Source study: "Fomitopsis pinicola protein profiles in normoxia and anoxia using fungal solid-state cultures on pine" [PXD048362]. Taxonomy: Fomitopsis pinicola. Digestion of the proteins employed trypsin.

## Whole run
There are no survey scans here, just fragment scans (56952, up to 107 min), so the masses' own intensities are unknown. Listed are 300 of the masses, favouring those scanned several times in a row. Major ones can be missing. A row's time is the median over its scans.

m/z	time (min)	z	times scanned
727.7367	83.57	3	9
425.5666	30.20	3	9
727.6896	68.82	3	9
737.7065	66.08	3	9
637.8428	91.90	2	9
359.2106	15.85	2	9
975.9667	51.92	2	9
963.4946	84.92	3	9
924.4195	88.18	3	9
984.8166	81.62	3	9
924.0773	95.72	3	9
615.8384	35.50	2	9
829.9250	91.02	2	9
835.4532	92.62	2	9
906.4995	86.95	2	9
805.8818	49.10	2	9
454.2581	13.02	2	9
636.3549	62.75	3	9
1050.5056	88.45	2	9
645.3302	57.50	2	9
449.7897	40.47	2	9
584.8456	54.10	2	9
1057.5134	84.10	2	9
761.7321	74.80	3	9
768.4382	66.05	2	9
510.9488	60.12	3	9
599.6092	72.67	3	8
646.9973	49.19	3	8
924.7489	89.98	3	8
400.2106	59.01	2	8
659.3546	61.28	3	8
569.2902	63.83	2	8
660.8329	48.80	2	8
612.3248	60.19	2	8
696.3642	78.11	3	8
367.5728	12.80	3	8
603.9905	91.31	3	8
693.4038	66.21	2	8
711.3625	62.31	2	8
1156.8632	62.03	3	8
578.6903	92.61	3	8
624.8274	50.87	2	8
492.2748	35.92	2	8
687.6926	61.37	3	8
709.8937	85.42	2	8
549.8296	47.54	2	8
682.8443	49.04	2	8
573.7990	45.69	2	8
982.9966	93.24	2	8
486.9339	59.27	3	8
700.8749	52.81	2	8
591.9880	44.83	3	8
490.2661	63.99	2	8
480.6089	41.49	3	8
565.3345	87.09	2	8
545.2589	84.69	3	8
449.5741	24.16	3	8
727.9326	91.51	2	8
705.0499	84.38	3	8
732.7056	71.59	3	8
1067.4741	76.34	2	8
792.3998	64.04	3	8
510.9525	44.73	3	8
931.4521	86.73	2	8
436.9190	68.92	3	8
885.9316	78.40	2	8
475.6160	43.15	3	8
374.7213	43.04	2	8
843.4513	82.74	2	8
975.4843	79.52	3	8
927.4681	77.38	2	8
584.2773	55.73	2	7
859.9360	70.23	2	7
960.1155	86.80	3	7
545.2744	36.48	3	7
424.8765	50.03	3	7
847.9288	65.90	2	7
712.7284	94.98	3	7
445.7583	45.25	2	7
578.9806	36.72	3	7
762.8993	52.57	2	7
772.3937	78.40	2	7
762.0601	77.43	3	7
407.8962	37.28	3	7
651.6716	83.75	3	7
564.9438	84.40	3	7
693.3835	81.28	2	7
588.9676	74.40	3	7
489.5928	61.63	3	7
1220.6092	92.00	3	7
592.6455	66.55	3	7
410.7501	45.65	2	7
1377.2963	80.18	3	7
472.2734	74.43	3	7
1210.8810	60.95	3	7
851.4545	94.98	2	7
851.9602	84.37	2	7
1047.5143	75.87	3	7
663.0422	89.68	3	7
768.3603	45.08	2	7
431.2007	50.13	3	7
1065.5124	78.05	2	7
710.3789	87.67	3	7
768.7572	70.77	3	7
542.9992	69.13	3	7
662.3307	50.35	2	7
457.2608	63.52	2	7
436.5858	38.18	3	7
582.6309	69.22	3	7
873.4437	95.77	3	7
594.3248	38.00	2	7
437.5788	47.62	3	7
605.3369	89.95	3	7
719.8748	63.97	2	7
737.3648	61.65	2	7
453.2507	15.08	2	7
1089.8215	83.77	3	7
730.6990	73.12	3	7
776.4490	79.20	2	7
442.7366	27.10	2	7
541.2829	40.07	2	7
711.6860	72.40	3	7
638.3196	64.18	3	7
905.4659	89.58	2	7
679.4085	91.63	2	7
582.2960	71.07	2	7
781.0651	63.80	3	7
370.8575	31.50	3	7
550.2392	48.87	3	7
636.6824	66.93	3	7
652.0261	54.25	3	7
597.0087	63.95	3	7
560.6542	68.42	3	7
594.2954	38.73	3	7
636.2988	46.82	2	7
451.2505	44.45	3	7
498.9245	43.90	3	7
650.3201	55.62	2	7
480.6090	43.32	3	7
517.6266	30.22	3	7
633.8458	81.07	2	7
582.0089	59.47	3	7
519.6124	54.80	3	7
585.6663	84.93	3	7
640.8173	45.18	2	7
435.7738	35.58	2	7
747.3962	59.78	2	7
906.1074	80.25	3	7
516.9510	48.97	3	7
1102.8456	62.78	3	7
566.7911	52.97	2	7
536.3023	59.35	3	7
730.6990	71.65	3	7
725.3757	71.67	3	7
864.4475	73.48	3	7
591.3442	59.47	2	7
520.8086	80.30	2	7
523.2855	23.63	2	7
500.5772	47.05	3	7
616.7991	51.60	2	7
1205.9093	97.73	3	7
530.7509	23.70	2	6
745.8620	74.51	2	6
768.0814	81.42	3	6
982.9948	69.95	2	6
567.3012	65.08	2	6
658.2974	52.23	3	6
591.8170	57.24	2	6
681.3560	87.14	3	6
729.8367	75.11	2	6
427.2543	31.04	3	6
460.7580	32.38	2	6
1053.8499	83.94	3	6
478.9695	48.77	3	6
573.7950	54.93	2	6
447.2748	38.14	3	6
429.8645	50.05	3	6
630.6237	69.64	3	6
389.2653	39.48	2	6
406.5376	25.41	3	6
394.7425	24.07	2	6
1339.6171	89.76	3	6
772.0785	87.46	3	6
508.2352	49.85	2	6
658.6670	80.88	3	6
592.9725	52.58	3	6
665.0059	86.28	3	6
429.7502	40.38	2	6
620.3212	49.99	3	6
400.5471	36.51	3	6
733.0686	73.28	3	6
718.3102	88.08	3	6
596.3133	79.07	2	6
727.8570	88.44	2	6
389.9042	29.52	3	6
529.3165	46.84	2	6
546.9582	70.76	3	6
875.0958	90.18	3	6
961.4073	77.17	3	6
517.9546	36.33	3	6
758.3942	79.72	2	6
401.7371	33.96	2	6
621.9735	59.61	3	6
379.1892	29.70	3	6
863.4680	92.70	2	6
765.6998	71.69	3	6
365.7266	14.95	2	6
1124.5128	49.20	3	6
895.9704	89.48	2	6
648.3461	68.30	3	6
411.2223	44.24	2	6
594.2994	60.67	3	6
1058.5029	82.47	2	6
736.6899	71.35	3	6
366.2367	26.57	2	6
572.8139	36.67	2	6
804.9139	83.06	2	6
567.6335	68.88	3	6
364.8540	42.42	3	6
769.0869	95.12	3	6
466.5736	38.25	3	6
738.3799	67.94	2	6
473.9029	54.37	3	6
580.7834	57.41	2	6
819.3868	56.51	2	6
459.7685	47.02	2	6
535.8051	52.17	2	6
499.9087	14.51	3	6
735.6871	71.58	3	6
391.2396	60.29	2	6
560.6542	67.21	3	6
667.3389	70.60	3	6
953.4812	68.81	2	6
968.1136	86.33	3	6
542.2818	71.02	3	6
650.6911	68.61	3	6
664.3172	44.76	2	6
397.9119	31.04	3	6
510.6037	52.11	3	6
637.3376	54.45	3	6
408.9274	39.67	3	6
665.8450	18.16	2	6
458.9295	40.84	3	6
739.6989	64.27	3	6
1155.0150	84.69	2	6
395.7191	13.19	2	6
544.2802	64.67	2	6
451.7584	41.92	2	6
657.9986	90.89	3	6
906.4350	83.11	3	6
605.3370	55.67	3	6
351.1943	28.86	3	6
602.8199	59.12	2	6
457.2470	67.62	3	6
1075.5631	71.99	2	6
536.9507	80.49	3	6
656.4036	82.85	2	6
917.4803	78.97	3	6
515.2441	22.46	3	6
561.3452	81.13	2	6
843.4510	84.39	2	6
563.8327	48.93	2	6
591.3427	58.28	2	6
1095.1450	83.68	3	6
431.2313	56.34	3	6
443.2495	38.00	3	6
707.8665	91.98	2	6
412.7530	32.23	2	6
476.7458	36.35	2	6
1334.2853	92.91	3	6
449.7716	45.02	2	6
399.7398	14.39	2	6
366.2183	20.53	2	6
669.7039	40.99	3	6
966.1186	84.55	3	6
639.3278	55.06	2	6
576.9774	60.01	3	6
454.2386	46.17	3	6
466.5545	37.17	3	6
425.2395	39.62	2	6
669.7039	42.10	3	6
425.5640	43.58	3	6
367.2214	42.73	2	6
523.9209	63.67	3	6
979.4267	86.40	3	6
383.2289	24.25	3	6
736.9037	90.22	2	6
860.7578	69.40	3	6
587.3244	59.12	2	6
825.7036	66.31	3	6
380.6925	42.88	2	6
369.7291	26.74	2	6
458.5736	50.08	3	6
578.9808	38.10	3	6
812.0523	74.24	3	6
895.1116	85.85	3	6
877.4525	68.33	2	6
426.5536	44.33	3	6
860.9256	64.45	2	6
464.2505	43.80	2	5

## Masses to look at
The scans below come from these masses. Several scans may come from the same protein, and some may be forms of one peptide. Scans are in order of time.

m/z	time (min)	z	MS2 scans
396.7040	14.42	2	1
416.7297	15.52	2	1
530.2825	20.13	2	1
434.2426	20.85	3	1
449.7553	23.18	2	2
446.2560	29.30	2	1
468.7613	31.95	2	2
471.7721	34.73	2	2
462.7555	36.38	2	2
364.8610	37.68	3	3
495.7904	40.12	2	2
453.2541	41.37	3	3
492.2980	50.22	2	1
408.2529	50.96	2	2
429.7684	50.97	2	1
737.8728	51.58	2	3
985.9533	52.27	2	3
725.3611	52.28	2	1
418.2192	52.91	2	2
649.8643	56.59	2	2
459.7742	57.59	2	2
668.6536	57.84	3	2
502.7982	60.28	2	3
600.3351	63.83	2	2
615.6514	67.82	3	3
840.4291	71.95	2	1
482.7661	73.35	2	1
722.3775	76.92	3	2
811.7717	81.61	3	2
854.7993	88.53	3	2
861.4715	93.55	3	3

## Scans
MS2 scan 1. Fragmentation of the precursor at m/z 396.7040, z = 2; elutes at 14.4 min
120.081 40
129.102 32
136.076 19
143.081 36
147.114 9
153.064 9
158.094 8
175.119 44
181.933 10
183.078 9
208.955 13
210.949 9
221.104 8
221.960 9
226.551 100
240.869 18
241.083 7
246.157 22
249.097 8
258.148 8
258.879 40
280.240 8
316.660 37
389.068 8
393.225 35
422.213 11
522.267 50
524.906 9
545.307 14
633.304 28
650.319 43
Interpreted peaks: 175.119 is y1 | 246.157 is y2 | 393.225 is y3 | 522.267 is y4 | 650.319 is y5 | 143.081 is b2 | 158.094 is y1-17 | 633.304 is y5-17 | 316.660 is y5-18^2 | 120.081 is F immonium
Shortlist:
#1 AAQEFAR - highly likely, 90%

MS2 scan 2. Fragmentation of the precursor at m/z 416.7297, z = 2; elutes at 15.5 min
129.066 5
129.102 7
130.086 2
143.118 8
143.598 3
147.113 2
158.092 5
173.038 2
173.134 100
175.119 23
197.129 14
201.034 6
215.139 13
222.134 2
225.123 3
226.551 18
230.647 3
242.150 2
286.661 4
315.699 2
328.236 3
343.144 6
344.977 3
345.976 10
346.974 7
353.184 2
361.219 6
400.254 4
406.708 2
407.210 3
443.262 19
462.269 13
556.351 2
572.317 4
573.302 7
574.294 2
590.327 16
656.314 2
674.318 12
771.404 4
Interpreted peaks: 175.119 is y1 | 361.219 is y3 | 462.269 is y4 | 590.327 is y5 | 158.092 is y1-17 | 572.317 is y5-18 | 573.302 is y5-17 | 286.661 is y5-18^2 | 225.123 is b2-18 | 353.184 is b3-18 | 215.139 is a2
Shortlist:
#1 EIQTSVR - highly likely, 90%

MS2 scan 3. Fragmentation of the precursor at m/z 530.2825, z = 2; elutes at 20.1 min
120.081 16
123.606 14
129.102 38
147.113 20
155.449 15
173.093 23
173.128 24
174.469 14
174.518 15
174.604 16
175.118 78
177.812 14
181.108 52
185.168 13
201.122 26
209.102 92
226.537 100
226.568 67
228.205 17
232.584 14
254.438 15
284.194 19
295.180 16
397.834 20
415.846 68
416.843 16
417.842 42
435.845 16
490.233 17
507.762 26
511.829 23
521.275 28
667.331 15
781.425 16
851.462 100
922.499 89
Interpreted peaks: 175.118 is y1 | 667.331 is y5 | 851.462 is y7 | 922.499 is y8 | 209.102 is b2 | 181.108 is a2 | 521.275 is p-18^2
Shortlist:
#1 HAALYETVR - highly likely, 95%

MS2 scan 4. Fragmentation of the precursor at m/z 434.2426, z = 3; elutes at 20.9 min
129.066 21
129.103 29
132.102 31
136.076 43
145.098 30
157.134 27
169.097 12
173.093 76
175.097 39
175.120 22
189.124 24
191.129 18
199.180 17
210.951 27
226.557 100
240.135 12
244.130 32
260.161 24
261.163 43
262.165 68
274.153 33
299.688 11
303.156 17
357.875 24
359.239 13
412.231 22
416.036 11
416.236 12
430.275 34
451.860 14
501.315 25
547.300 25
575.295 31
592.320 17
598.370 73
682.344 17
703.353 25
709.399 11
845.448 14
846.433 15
Interpreted peaks: 175.120 is y1 | 359.239 is y3 | 430.275 is y4 | 501.315 is y5 | 598.370 is y6 | 299.688 is y6^2 | 412.231 is b4 | 575.295 is b5 | 703.353 is b6 | 709.399 is y7-17 | 547.300 is a5 | 240.135 is internal-PAA | 136.076 is Y immonium
Shortlist:
#1 ARPSYQPAAIAR - almost certain, 99%

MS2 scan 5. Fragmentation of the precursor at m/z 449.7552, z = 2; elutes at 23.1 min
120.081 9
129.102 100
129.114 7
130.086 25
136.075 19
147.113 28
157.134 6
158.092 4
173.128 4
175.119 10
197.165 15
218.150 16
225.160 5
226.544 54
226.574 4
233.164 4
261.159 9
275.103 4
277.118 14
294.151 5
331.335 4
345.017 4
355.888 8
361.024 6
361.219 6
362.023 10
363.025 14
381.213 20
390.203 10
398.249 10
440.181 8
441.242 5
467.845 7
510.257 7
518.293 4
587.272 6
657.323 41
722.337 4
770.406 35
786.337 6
Interpreted peaks: none made
Shortlist: none found

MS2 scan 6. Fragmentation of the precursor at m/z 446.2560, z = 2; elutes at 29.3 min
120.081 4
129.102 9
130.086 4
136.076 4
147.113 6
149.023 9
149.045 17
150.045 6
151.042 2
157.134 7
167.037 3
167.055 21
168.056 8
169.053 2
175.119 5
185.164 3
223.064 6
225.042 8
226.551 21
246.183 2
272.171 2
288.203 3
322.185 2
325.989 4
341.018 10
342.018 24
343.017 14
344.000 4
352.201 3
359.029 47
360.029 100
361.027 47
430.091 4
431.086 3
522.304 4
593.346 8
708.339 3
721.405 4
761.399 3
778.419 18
Interpreted peaks: 175.119 is y1 | 322.185 is y2 | 522.304 is y4 | 593.346 is y5 | 721.405 is y6 | 778.419 is y7 | 761.399 is y7-17 | 352.201 is b4-18 | 120.081 is F immonium
Shortlist:
#1 IGQATVFR - highly likely, 90%

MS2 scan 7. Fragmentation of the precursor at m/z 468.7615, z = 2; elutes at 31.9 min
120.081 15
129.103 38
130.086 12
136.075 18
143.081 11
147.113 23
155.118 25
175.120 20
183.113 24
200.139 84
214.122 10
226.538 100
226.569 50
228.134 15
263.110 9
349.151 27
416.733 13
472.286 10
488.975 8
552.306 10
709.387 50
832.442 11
Interpreted peaks: none made
Shortlist: unknown

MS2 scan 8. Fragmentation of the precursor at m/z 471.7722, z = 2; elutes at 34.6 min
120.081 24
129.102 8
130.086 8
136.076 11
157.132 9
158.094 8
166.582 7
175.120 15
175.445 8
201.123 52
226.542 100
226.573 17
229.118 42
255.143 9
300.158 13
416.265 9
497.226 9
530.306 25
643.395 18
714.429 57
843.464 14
Interpreted peaks: 175.120 is y1 | 416.265 is y4 | 530.306 is y5 | 643.395 is y6 | 714.429 is y7 | 843.464 is y8 | 229.118 is b2 | 300.158 is b3 | 158.094 is y1-17 | 201.123 is a2
Shortlist:
#1 VEALNAIGR - almost certain, 99%

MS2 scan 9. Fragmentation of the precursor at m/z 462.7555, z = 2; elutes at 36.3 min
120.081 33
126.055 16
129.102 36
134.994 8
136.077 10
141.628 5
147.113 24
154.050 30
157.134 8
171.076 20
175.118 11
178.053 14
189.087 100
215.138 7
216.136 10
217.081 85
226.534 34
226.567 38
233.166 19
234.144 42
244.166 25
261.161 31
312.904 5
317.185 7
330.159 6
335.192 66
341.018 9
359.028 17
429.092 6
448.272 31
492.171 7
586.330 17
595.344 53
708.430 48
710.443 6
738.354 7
Interpreted peaks: 147.113 is y1 | 234.144 is y2 | 335.192 is y3 | 448.272 is y4 | 595.344 is y5 | 708.430 is y6 | 217.081 is b2 | 129.102 is y1-18 | 216.136 is y2-18 | 317.185 is y3-18 | 189.087 is a2 | 215.138 is internal-IT | 233.166 is internal-IF-28 | 261.161 is internal-IF | 120.081 is F immonium
Shortlist:
#1 SEIFITSK - almost certain, 99%

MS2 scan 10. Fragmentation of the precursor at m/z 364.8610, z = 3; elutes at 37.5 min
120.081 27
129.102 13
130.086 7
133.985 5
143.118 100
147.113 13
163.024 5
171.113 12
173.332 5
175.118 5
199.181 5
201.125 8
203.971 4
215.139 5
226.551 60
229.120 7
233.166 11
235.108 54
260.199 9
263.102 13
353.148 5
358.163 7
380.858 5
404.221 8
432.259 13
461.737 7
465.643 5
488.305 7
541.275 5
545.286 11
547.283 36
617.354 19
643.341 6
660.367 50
Interpreted peaks: 147.113 is y1 | 432.259 is y3 | 547.283 is y4 | 660.367 is y5 | 404.221 is y6^2 | 461.737 is y7^2 | 171.113 is b2 | 129.102 is y1-18 | 130.086 is y1-17 | 643.341 is y5-17 | 143.118 is a2 | 201.125 is internal-LD-28 | 229.120 is internal-LD | 235.108 is internal-DF-28 | 263.102 is internal-DF | 120.081 is F immonium
Shortlist:
#1 GLDFIDREK - almost certain, 99%

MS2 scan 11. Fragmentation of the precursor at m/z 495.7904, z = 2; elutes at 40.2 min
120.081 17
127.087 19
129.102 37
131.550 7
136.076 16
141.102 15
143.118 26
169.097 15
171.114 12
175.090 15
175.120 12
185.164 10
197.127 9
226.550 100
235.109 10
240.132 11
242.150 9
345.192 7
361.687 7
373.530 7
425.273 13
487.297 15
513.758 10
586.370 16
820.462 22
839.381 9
Interpreted peaks: 175.120 is y1 | 487.297 is y5 | 586.370 is y6 | 820.462 is y8 | 171.114 is b2 | 242.150 is b3 | 143.118 is a2 | 136.076 is Y immonium
Shortlist:
#1 AVAYVGAALR - almost certain, 99%

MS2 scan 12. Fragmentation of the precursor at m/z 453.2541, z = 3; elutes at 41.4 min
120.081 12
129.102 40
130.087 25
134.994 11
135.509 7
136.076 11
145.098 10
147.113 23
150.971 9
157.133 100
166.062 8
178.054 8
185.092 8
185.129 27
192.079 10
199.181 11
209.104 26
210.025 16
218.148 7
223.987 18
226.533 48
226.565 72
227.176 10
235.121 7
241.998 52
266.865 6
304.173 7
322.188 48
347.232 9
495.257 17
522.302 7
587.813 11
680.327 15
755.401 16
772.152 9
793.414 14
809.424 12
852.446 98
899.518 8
Interpreted peaks: 147.113 is y1 | 347.232 is y3 | 755.401 is y7 | 852.446 is y8 | 495.257 is y9^2 | 185.129 is b2 | 129.102 is y1-18 | 130.087 is y1-17 | 157.133 is a2 | 322.188 is internal-LAH | 120.081 is F immonium
Shortlist:
#1 ALLAHPSFSSSIK - almost certain, 99%

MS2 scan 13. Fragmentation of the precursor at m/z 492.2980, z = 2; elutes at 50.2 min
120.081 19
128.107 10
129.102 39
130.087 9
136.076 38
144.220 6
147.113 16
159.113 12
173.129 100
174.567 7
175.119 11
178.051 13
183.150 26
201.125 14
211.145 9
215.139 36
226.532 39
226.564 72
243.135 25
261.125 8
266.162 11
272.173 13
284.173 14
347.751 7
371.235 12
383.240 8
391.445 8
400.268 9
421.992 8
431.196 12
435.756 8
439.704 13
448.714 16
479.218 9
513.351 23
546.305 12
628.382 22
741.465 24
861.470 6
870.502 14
Interpreted peaks: 175.119 is y1 | 741.465 is y6 | 870.502 is y7 | 435.756 is y7^2 | 243.135 is b2 | 371.235 is b3 | 215.139 is a2
Shortlist:
#1 IEKEVPLR - less likely, 35%
#2 anything else - more likely than not, 65%

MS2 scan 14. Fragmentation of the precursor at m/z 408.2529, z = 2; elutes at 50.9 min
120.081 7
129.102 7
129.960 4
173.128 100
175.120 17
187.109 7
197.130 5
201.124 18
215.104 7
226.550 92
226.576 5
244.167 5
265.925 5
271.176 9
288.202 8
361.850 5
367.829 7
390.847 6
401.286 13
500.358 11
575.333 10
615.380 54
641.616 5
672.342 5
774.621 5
Interpreted peaks: 175.120 is y1 | 288.202 is y2 | 401.286 is y3 | 500.358 is y4 | 615.380 is y5 | 201.124 is b2 | 271.176 is y2-17 | 173.128 is a2 | 187.109 is internal-DV-28 | 215.104 is internal-DV
Shortlist:
#1 SLDVILR - almost certain, 99%

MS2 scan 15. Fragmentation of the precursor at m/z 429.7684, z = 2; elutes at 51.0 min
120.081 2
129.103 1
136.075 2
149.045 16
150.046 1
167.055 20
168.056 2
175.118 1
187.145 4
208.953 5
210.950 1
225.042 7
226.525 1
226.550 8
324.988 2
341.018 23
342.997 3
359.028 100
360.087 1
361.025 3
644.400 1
Interpreted peaks: 644.400 is y6 | 129.103 is y1-18 | 187.145 is a2
Shortlist:
#1 TLEALLAK - about even, 60%
#2 anything else - about even, 40%

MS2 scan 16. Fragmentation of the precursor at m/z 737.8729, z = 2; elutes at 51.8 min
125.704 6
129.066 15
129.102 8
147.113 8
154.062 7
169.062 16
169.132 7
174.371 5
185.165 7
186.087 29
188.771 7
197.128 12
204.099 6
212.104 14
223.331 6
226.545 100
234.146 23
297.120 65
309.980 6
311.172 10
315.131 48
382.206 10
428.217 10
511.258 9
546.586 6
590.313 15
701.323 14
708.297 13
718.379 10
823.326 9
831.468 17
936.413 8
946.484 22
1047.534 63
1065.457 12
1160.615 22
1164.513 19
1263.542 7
Interpreted peaks: 147.113 is y1 | 234.146 is y2 | 590.313 is y5 | 718.379 is y6 | 831.468 is y7 | 946.484 is y8 | 1047.534 is y9 | 1160.615 is y10 | 315.131 is b3 | 428.217 is b4 | 129.102 is y1-18 | 169.062 is b2-18 | 297.120 is b3-18 | 511.258 is b5-18 | 186.087 is internal-GQ
Shortlist:
#1 EGQITDLQNEISK - almost certain, 99%
Probably co-isolated: NPVVELDGDEMTR [z=2] - 212.104 is b2 | 311.172 is b3 | 708.297 is y6 | 823.326 is y7 | 936.413 is y8 | 1065.457 is y9

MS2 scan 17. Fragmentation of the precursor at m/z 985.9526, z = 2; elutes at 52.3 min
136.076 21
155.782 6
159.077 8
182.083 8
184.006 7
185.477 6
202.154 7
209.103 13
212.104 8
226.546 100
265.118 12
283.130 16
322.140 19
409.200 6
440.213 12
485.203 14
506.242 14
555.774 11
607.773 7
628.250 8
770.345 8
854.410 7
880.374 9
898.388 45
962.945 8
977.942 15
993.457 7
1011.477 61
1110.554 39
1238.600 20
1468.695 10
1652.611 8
Interpreted peaks: 182.083 is y1 | 283.130 is y2 | 209.103 is b2 | 898.388 is b8 | 1011.477 is b9 | 506.242 is b9^2 | 1110.554 is b10 | 555.774 is b10^2 | 1238.600 is b11 | 1468.695 is b13 | 265.118 is y2-18 | 322.140 is y3-18 | 485.203 is y4-18 | 880.374 is b8-18 | 993.457 is b9-18 | 159.077 is internal-GT | 136.076 is Y immonium
Shortlist:
#1 HATEQTTEIVQTEYGTY - almost certain, 99%

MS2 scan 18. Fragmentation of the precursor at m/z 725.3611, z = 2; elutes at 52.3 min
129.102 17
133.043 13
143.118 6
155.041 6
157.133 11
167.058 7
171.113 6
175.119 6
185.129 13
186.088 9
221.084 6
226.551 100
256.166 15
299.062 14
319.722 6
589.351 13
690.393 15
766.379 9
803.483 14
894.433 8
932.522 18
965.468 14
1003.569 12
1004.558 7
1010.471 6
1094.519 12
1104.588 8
Interpreted peaks: 175.119 is y1 | 589.351 is y5 | 690.393 is y6 | 803.483 is y7 | 932.522 is y8 | 1003.569 is y9 | 1104.588 is y10 | 186.088 is b2 | 133.043 is C(cam) immonium
Shortlist:
#1 ANC[Carbamidomethyl]TAEITPAFVR - almost certain, 99%

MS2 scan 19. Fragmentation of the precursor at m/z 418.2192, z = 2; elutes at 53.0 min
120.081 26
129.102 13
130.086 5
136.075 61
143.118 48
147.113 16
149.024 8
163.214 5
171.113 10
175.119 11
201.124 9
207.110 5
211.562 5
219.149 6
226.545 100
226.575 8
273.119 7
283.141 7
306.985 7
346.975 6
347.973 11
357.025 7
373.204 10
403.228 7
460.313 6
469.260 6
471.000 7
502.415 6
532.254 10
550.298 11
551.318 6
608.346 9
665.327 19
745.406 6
Relative to scan 10, the neutral mass is about 257.14 Da lighter. Shared peaks include that scan's b2. Shifted by that mass: scan 10's y3 to 175.119 (y1 here), y5 to 403.228 (y3 here).
Interpreted peaks: 175.119 is y1 | 403.228 is y3 | 550.298 is y4 | 665.327 is y5 | 171.113 is b2 | 273.119 is y2-17 | 143.118 is a2 | 120.081 is F immonium
Shortlist:
#1 GLDFIDR - about even, 60%
#2 anything else - about even, 40%

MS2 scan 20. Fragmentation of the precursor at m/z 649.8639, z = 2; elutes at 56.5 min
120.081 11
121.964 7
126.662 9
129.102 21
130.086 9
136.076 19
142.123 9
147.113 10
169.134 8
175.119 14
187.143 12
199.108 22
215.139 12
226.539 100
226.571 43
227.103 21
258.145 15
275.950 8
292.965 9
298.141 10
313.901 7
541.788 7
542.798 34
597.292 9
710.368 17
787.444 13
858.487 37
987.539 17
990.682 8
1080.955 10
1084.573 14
Interpreted peaks: 147.113 is y1 | 787.444 is y7 | 858.487 is y8 | 987.539 is y9 | 1084.573 is y10 | 542.798 is y10^2 | 215.139 is b2 | 129.102 is y1-18 | 130.086 is y1-17 | 258.145 is y2-18 | 187.143 is a2 | 298.141 is internal-PEA
Shortlist:
#1 LTPEAAEVLVEK - highly likely, 90%

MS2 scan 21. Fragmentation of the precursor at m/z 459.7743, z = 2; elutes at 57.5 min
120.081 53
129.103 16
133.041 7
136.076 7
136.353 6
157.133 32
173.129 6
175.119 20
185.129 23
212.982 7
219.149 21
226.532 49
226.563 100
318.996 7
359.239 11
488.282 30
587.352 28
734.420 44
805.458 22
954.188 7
Interpreted peaks: 175.119 is y1 | 359.239 is y3 | 488.282 is y4 | 587.352 is y5 | 734.420 is y6 | 805.458 is y7 | 185.129 is b2 | 157.133 is a2 | 120.081 is F immonium
Shortlist:
#1 LAFVEAIR - almost certain, 98%

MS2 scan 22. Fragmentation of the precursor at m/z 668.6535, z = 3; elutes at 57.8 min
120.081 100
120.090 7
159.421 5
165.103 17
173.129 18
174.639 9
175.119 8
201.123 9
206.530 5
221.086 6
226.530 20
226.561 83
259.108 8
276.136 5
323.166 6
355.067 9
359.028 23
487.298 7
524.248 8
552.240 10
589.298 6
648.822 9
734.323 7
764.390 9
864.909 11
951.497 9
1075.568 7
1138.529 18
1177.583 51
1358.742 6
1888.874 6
Interpreted peaks: 175.119 is y1 | 487.298 is y4 | 951.497 is y8 | 1177.583 is y10 | 589.298 is y10^2 | 864.909 is y15^2 | 276.136 is b2 | 648.822 is y11-18^2 | 259.108 is b2-17 | 120.081 is F immonium
Shortlist:
#1 FQDDAIHPEFSTEALQR - highly likely, 90%

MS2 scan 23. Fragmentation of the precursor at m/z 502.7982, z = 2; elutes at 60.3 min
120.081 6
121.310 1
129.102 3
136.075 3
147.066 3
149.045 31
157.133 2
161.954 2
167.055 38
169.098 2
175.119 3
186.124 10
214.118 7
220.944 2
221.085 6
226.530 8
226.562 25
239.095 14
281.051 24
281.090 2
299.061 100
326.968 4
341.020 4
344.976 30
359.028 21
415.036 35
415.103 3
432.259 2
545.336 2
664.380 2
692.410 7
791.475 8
Interpreted peaks: 175.119 is y1 | 432.259 is y4 | 545.336 is y5 | 692.410 is y6 | 791.475 is y7 | 214.118 is b2 | 186.124 is a2 | 120.081 is F immonium
Shortlist:
#1 NVVFIISGR - highly likely, 90%

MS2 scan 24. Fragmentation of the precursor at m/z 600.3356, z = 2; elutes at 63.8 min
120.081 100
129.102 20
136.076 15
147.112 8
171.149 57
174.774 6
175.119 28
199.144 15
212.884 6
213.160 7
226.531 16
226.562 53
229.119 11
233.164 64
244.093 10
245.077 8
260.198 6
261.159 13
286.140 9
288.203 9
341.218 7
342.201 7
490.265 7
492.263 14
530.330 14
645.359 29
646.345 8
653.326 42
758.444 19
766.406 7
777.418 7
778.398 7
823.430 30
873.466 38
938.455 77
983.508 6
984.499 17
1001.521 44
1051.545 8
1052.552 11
Interpreted peaks: 175.119 is y1 | 288.203 is y2 | 530.330 is y4 | 645.359 is y5 | 758.444 is y6 | 873.466 is y7 | 1001.521 is y8 | 199.144 is b2 | 983.508 is y8-18 | 984.499 is y8-17 | 492.263 is y8-18^2 | 171.149 is a2
Shortlist:
#1 VVQDIDEILR - almost certain, 99%
Probably co-isolated: FLDGIYVSER [z=2] - 261.159 is b2 | 490.265 is y4 | 653.326 is y5 | 766.406 is y6 | 823.430 is y7 | 938.455 is y8 | 1051.545 is y9

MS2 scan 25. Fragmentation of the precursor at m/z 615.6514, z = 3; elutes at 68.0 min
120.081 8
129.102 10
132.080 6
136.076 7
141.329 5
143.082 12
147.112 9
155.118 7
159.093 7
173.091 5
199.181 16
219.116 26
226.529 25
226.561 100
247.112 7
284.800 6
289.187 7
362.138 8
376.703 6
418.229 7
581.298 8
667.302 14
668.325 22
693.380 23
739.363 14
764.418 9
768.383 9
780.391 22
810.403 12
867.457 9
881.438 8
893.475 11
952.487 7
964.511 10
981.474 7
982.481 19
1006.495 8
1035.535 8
Interpreted peaks: 147.112 is y1 | 289.187 is y3 | 418.229 is y4 | 581.298 is y5 | 668.325 is y6 | 739.363 is y7 | 810.403 is y8 | 881.438 is y9 | 952.487 is y10 | 667.302 is b6 | 780.391 is b7 | 893.475 is b8 | 964.511 is b9 | 1035.535 is b10 | 129.102 is y1-18 | 173.091 is a2 | 136.076 is Y immonium
Shortlist:
#1 AELSHELIAAAASYEAAK - almost certain, 99%

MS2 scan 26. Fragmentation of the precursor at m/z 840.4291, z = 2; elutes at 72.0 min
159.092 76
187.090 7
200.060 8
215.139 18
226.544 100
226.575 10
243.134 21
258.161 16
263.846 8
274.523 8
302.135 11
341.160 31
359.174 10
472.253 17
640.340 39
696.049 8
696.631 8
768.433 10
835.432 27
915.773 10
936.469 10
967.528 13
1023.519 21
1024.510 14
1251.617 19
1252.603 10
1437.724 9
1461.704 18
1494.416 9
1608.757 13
Interpreted peaks: 835.432 is y7 | 936.469 is y8 | 1023.519 is y9 | 1251.617 is y11 | 1437.724 is y13 | 243.134 is b2 | 215.139 is a2 | 302.135 is internal-SVD
Shortlist:
#1 IESVDLSTPLTYADR - highly likely, 90%
Probably co-isolated: ATWVGGVELFSDEYAQKPAPNGGK [z=3] - 359.174 is b3 | 472.253 is y5 | 640.340 is y7 | 768.433 is y8 | 967.528 is y10 | 1461.704 is y14 | 1608.757 is y15

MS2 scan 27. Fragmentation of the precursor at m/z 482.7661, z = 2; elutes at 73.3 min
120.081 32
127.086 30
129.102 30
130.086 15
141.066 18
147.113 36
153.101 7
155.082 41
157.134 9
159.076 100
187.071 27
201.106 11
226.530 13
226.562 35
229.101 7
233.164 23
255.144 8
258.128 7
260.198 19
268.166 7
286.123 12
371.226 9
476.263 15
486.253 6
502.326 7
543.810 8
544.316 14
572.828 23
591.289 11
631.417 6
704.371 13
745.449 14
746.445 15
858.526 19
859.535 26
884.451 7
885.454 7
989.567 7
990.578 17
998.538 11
Interpreted peaks: none made
Shortlist: unidentified

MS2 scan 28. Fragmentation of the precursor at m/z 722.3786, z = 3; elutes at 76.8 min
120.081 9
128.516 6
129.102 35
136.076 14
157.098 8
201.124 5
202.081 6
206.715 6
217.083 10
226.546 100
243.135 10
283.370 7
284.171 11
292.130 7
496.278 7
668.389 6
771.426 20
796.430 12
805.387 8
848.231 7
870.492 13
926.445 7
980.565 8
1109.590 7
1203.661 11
Interpreted peaks: 284.171 is y2 | 796.430 is y7 | 980.565 is y9 | 1109.590 is y10 | 157.098 is b2 | 129.102 is a2
Shortlist:
#1 GVLSNLTDQQEAIEAAIQHK - highly likely, 90%

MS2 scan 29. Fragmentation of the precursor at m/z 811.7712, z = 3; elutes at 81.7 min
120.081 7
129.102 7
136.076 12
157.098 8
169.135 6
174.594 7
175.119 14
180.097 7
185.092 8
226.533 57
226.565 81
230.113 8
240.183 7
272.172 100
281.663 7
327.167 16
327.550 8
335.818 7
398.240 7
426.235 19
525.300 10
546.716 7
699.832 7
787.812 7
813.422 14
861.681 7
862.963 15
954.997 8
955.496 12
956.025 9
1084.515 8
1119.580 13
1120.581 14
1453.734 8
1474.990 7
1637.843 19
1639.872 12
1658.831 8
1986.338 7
Interpreted peaks: 175.119 is y1 | 272.172 is y2 | 862.963 is y15^2 | 954.997 is y17^2 | 426.235 is b5 | 525.300 is b6 | 169.135 is a2 | 398.240 is a5 | 230.113 is internal-SAA | 327.167 is internal-PQT | 955.496 is y17^2 isotope
Shortlist:
#1 VPSAAVPSPQTLEALENLTKDPR - about even, 60%
#2 anything else - about even, 40%

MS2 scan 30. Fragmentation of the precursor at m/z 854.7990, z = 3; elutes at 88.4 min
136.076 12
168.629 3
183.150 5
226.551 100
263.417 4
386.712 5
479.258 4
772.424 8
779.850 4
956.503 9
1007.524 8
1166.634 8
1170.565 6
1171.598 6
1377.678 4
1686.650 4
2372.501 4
Interpreted peaks: 772.424 is y8 | 386.712 is y8^2 | 956.503 is y10 | 1166.634 is y12 | 479.258 is b4 | 1007.524 is b9 | 1170.565 is b10 | 136.076 is Y immonium
Shortlist:
#1 HLVEQTLADYILPLPSPPVASSSK - highly likely, 90%

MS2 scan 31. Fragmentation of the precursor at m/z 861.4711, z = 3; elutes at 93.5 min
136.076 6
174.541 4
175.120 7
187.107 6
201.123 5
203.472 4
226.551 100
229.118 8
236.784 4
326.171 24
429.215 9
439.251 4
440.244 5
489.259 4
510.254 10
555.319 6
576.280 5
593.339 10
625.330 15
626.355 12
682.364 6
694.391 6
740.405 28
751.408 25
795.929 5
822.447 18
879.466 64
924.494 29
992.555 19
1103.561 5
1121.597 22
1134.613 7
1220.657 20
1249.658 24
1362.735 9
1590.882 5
Interpreted peaks: 175.120 is y1 | 593.339 is y5 | 694.391 is y6 | 751.408 is y7 | 822.447 is y8 | 879.466 is y9 | 440.244 is y9^2 | 992.555 is y10 | 1121.597 is y11 | 1220.657 is y12 | 555.319 is b5 | 626.355 is b6 | 740.405 is b7 | 924.494 is b9 | 1134.613 is b11 | 1249.658 is b12 | 625.330 is b12^2 | 1362.735 is b13 | 795.929 is b15^2 | 201.123 is internal-LD-28 | 229.118 is internal-LD | 326.171 is internal-PLD | 510.254 is internal-PSPLD
Shortlist:
#1 IRDAVANPSPLDIVEIGAGTGIFTR - almost certain, 99%

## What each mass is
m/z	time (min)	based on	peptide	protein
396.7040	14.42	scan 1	AAQEFAR	Methyltransferase type 11 domain-containing protein (S8G7U6)
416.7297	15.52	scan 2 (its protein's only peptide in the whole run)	EIQTSVR	Histone H2B (A0A165R172) (rests on one peptide)
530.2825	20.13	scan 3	HAALYETVR	Uncharacterized protein (S8DZ55)
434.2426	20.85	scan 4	ARPSYQPAAIAR	Methyltransferase type 11 domain-containing protein (S8G7U6)
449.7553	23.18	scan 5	unknown	-
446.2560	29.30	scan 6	IGQATVFR	DUF1479-domain-containing protein (S8ERG6)
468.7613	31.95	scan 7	unknown	-
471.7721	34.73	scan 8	VEALNAIGR	Uncharacterized protein (S8DSH1)
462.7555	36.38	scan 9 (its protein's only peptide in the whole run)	SEIFITSK	Aldo/keto reductase (A0A165QVR4) (rests on one peptide)
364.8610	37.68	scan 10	GLDFIDREK	CipC protein (S8G0A2)
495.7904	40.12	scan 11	AVAYVGAALR	Uncharacterized protein (S8DSH1)
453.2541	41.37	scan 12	ALLAHPSFSSSIK	Methyltransferase type 11 domain-containing protein (S8G7U6)
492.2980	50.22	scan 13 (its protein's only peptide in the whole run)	IEKEVPLR (only a guess)	Cytochrome P450 (A0A165QTG6), if the peptide is right (rests on one peptide)
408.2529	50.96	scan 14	SLDVILR	DNA replication licensing factor MCM6 (S8FBV0)
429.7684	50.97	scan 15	TLEALLAK (uncertain)	Uncharacterized protein (S8DZ55), if the peptide is right
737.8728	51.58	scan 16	EGQITDLQNEISK	Uncharacterized protein (A0A165MWC7)
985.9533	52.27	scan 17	HATEQTTEIVQTEYGTY	CipC protein (S8G0A2)
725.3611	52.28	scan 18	ANC[Carbamidomethyl]TAEITPAFVR	DNA replication licensing factor MCM6 (S8FBV0)
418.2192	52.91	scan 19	GLDFIDR (uncertain)	CipC protein (S8G0A2), if the peptide is right
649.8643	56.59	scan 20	LTPEAAEVLVEK	DNA replication licensing factor MCM6 (S8FBV0)
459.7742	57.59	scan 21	LAFVEAIR	Uncharacterized protein (S8DSH1)
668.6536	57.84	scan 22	FQDDAIHPEFSTEALQR	DNA replication licensing factor MCM6 (S8FBV0)
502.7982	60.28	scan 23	NVVFIISGR	Uncharacterized protein (S8DZ55)
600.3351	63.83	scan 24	VVQDIDEILR	Methyltransferase type 11 domain-containing protein (S8G7U6)
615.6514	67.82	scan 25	AELSHELIAAAASYEAAK	CipC protein (S8G0A2)
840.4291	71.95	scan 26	IESVDLSTPLTYADR	DUF1479-domain-containing protein (S8ERG6)
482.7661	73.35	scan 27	unknown	-
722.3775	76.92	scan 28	GVLSNLTDQQEAIEAAIQHK	Uncharacterized protein (S8DSH1)
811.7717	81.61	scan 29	VPSAAVPSPQTLEALENLTKDPR (uncertain)	Uncharacterized protein (S8DZ55), if the peptide is right
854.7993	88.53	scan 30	HLVEQTLADYILPLPSPPVASSSK	Uncharacterized protein (S8DSH1)
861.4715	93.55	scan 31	IRDAVANPSPLDIVEIGAGTGIFTR	Methyltransferase type 11 domain-containing protein (S8G7U6)

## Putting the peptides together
- Scans 1, 4, 12, 24 and 31: 5 peptides of Methyltransferase type 11 domain-containing protein (FOMPIDRAFT_1021214, S8G7U6, Fomitopsis schrenkii). These scans cover residues 23-72, 131-137 and 235-244 of its 273 residues.
- Scans 3 and 23: 2 peptides of Uncharacterized protein (FOMPIDRAFT_130079, S8DZ55, Fomitopsis schrenkii). These scans cover residues 578-586 and 671-679 of its 918 residues. Scans 15 and 29 may belong here too.
- Scans 6 and 26: 2 peptides of DUF1479-domain-containing protein (FOMPIDRAFT_1027188, S8ERG6, Fomitopsis schrenkii). These scans cover residues 157-171 and 235-242 of its 432 residues.
- Scans 8, 11, 21, 28 and 30: 5 peptides of Uncharacterized protein (FOMPIDRAFT_1062644, S8DSH1, Fomitopsis schrenkii). These scans cover residues 331-358, 407-415, 454-477 and 969-978 of its 1250 residues.
- Scans 10, 17 and 25: 3 peptides of CipC protein (FOMPIDRAFT_49484, S8G0A2, Fomitopsis schrenkii). These scans cover residues 21-38, 76-84 and 88-104 of its 104 residues. Scan 19 may belong here too.
- Scans 14, 18, 20 and 22: 4 peptides of DNA replication licensing factor MCM6 (FOMPIDRAFT_149360, S8FBV0, Fomitopsis schrenkii). These scans cover residues 323-329, 668-684, 696-707 and 744-756 of its 980 residues.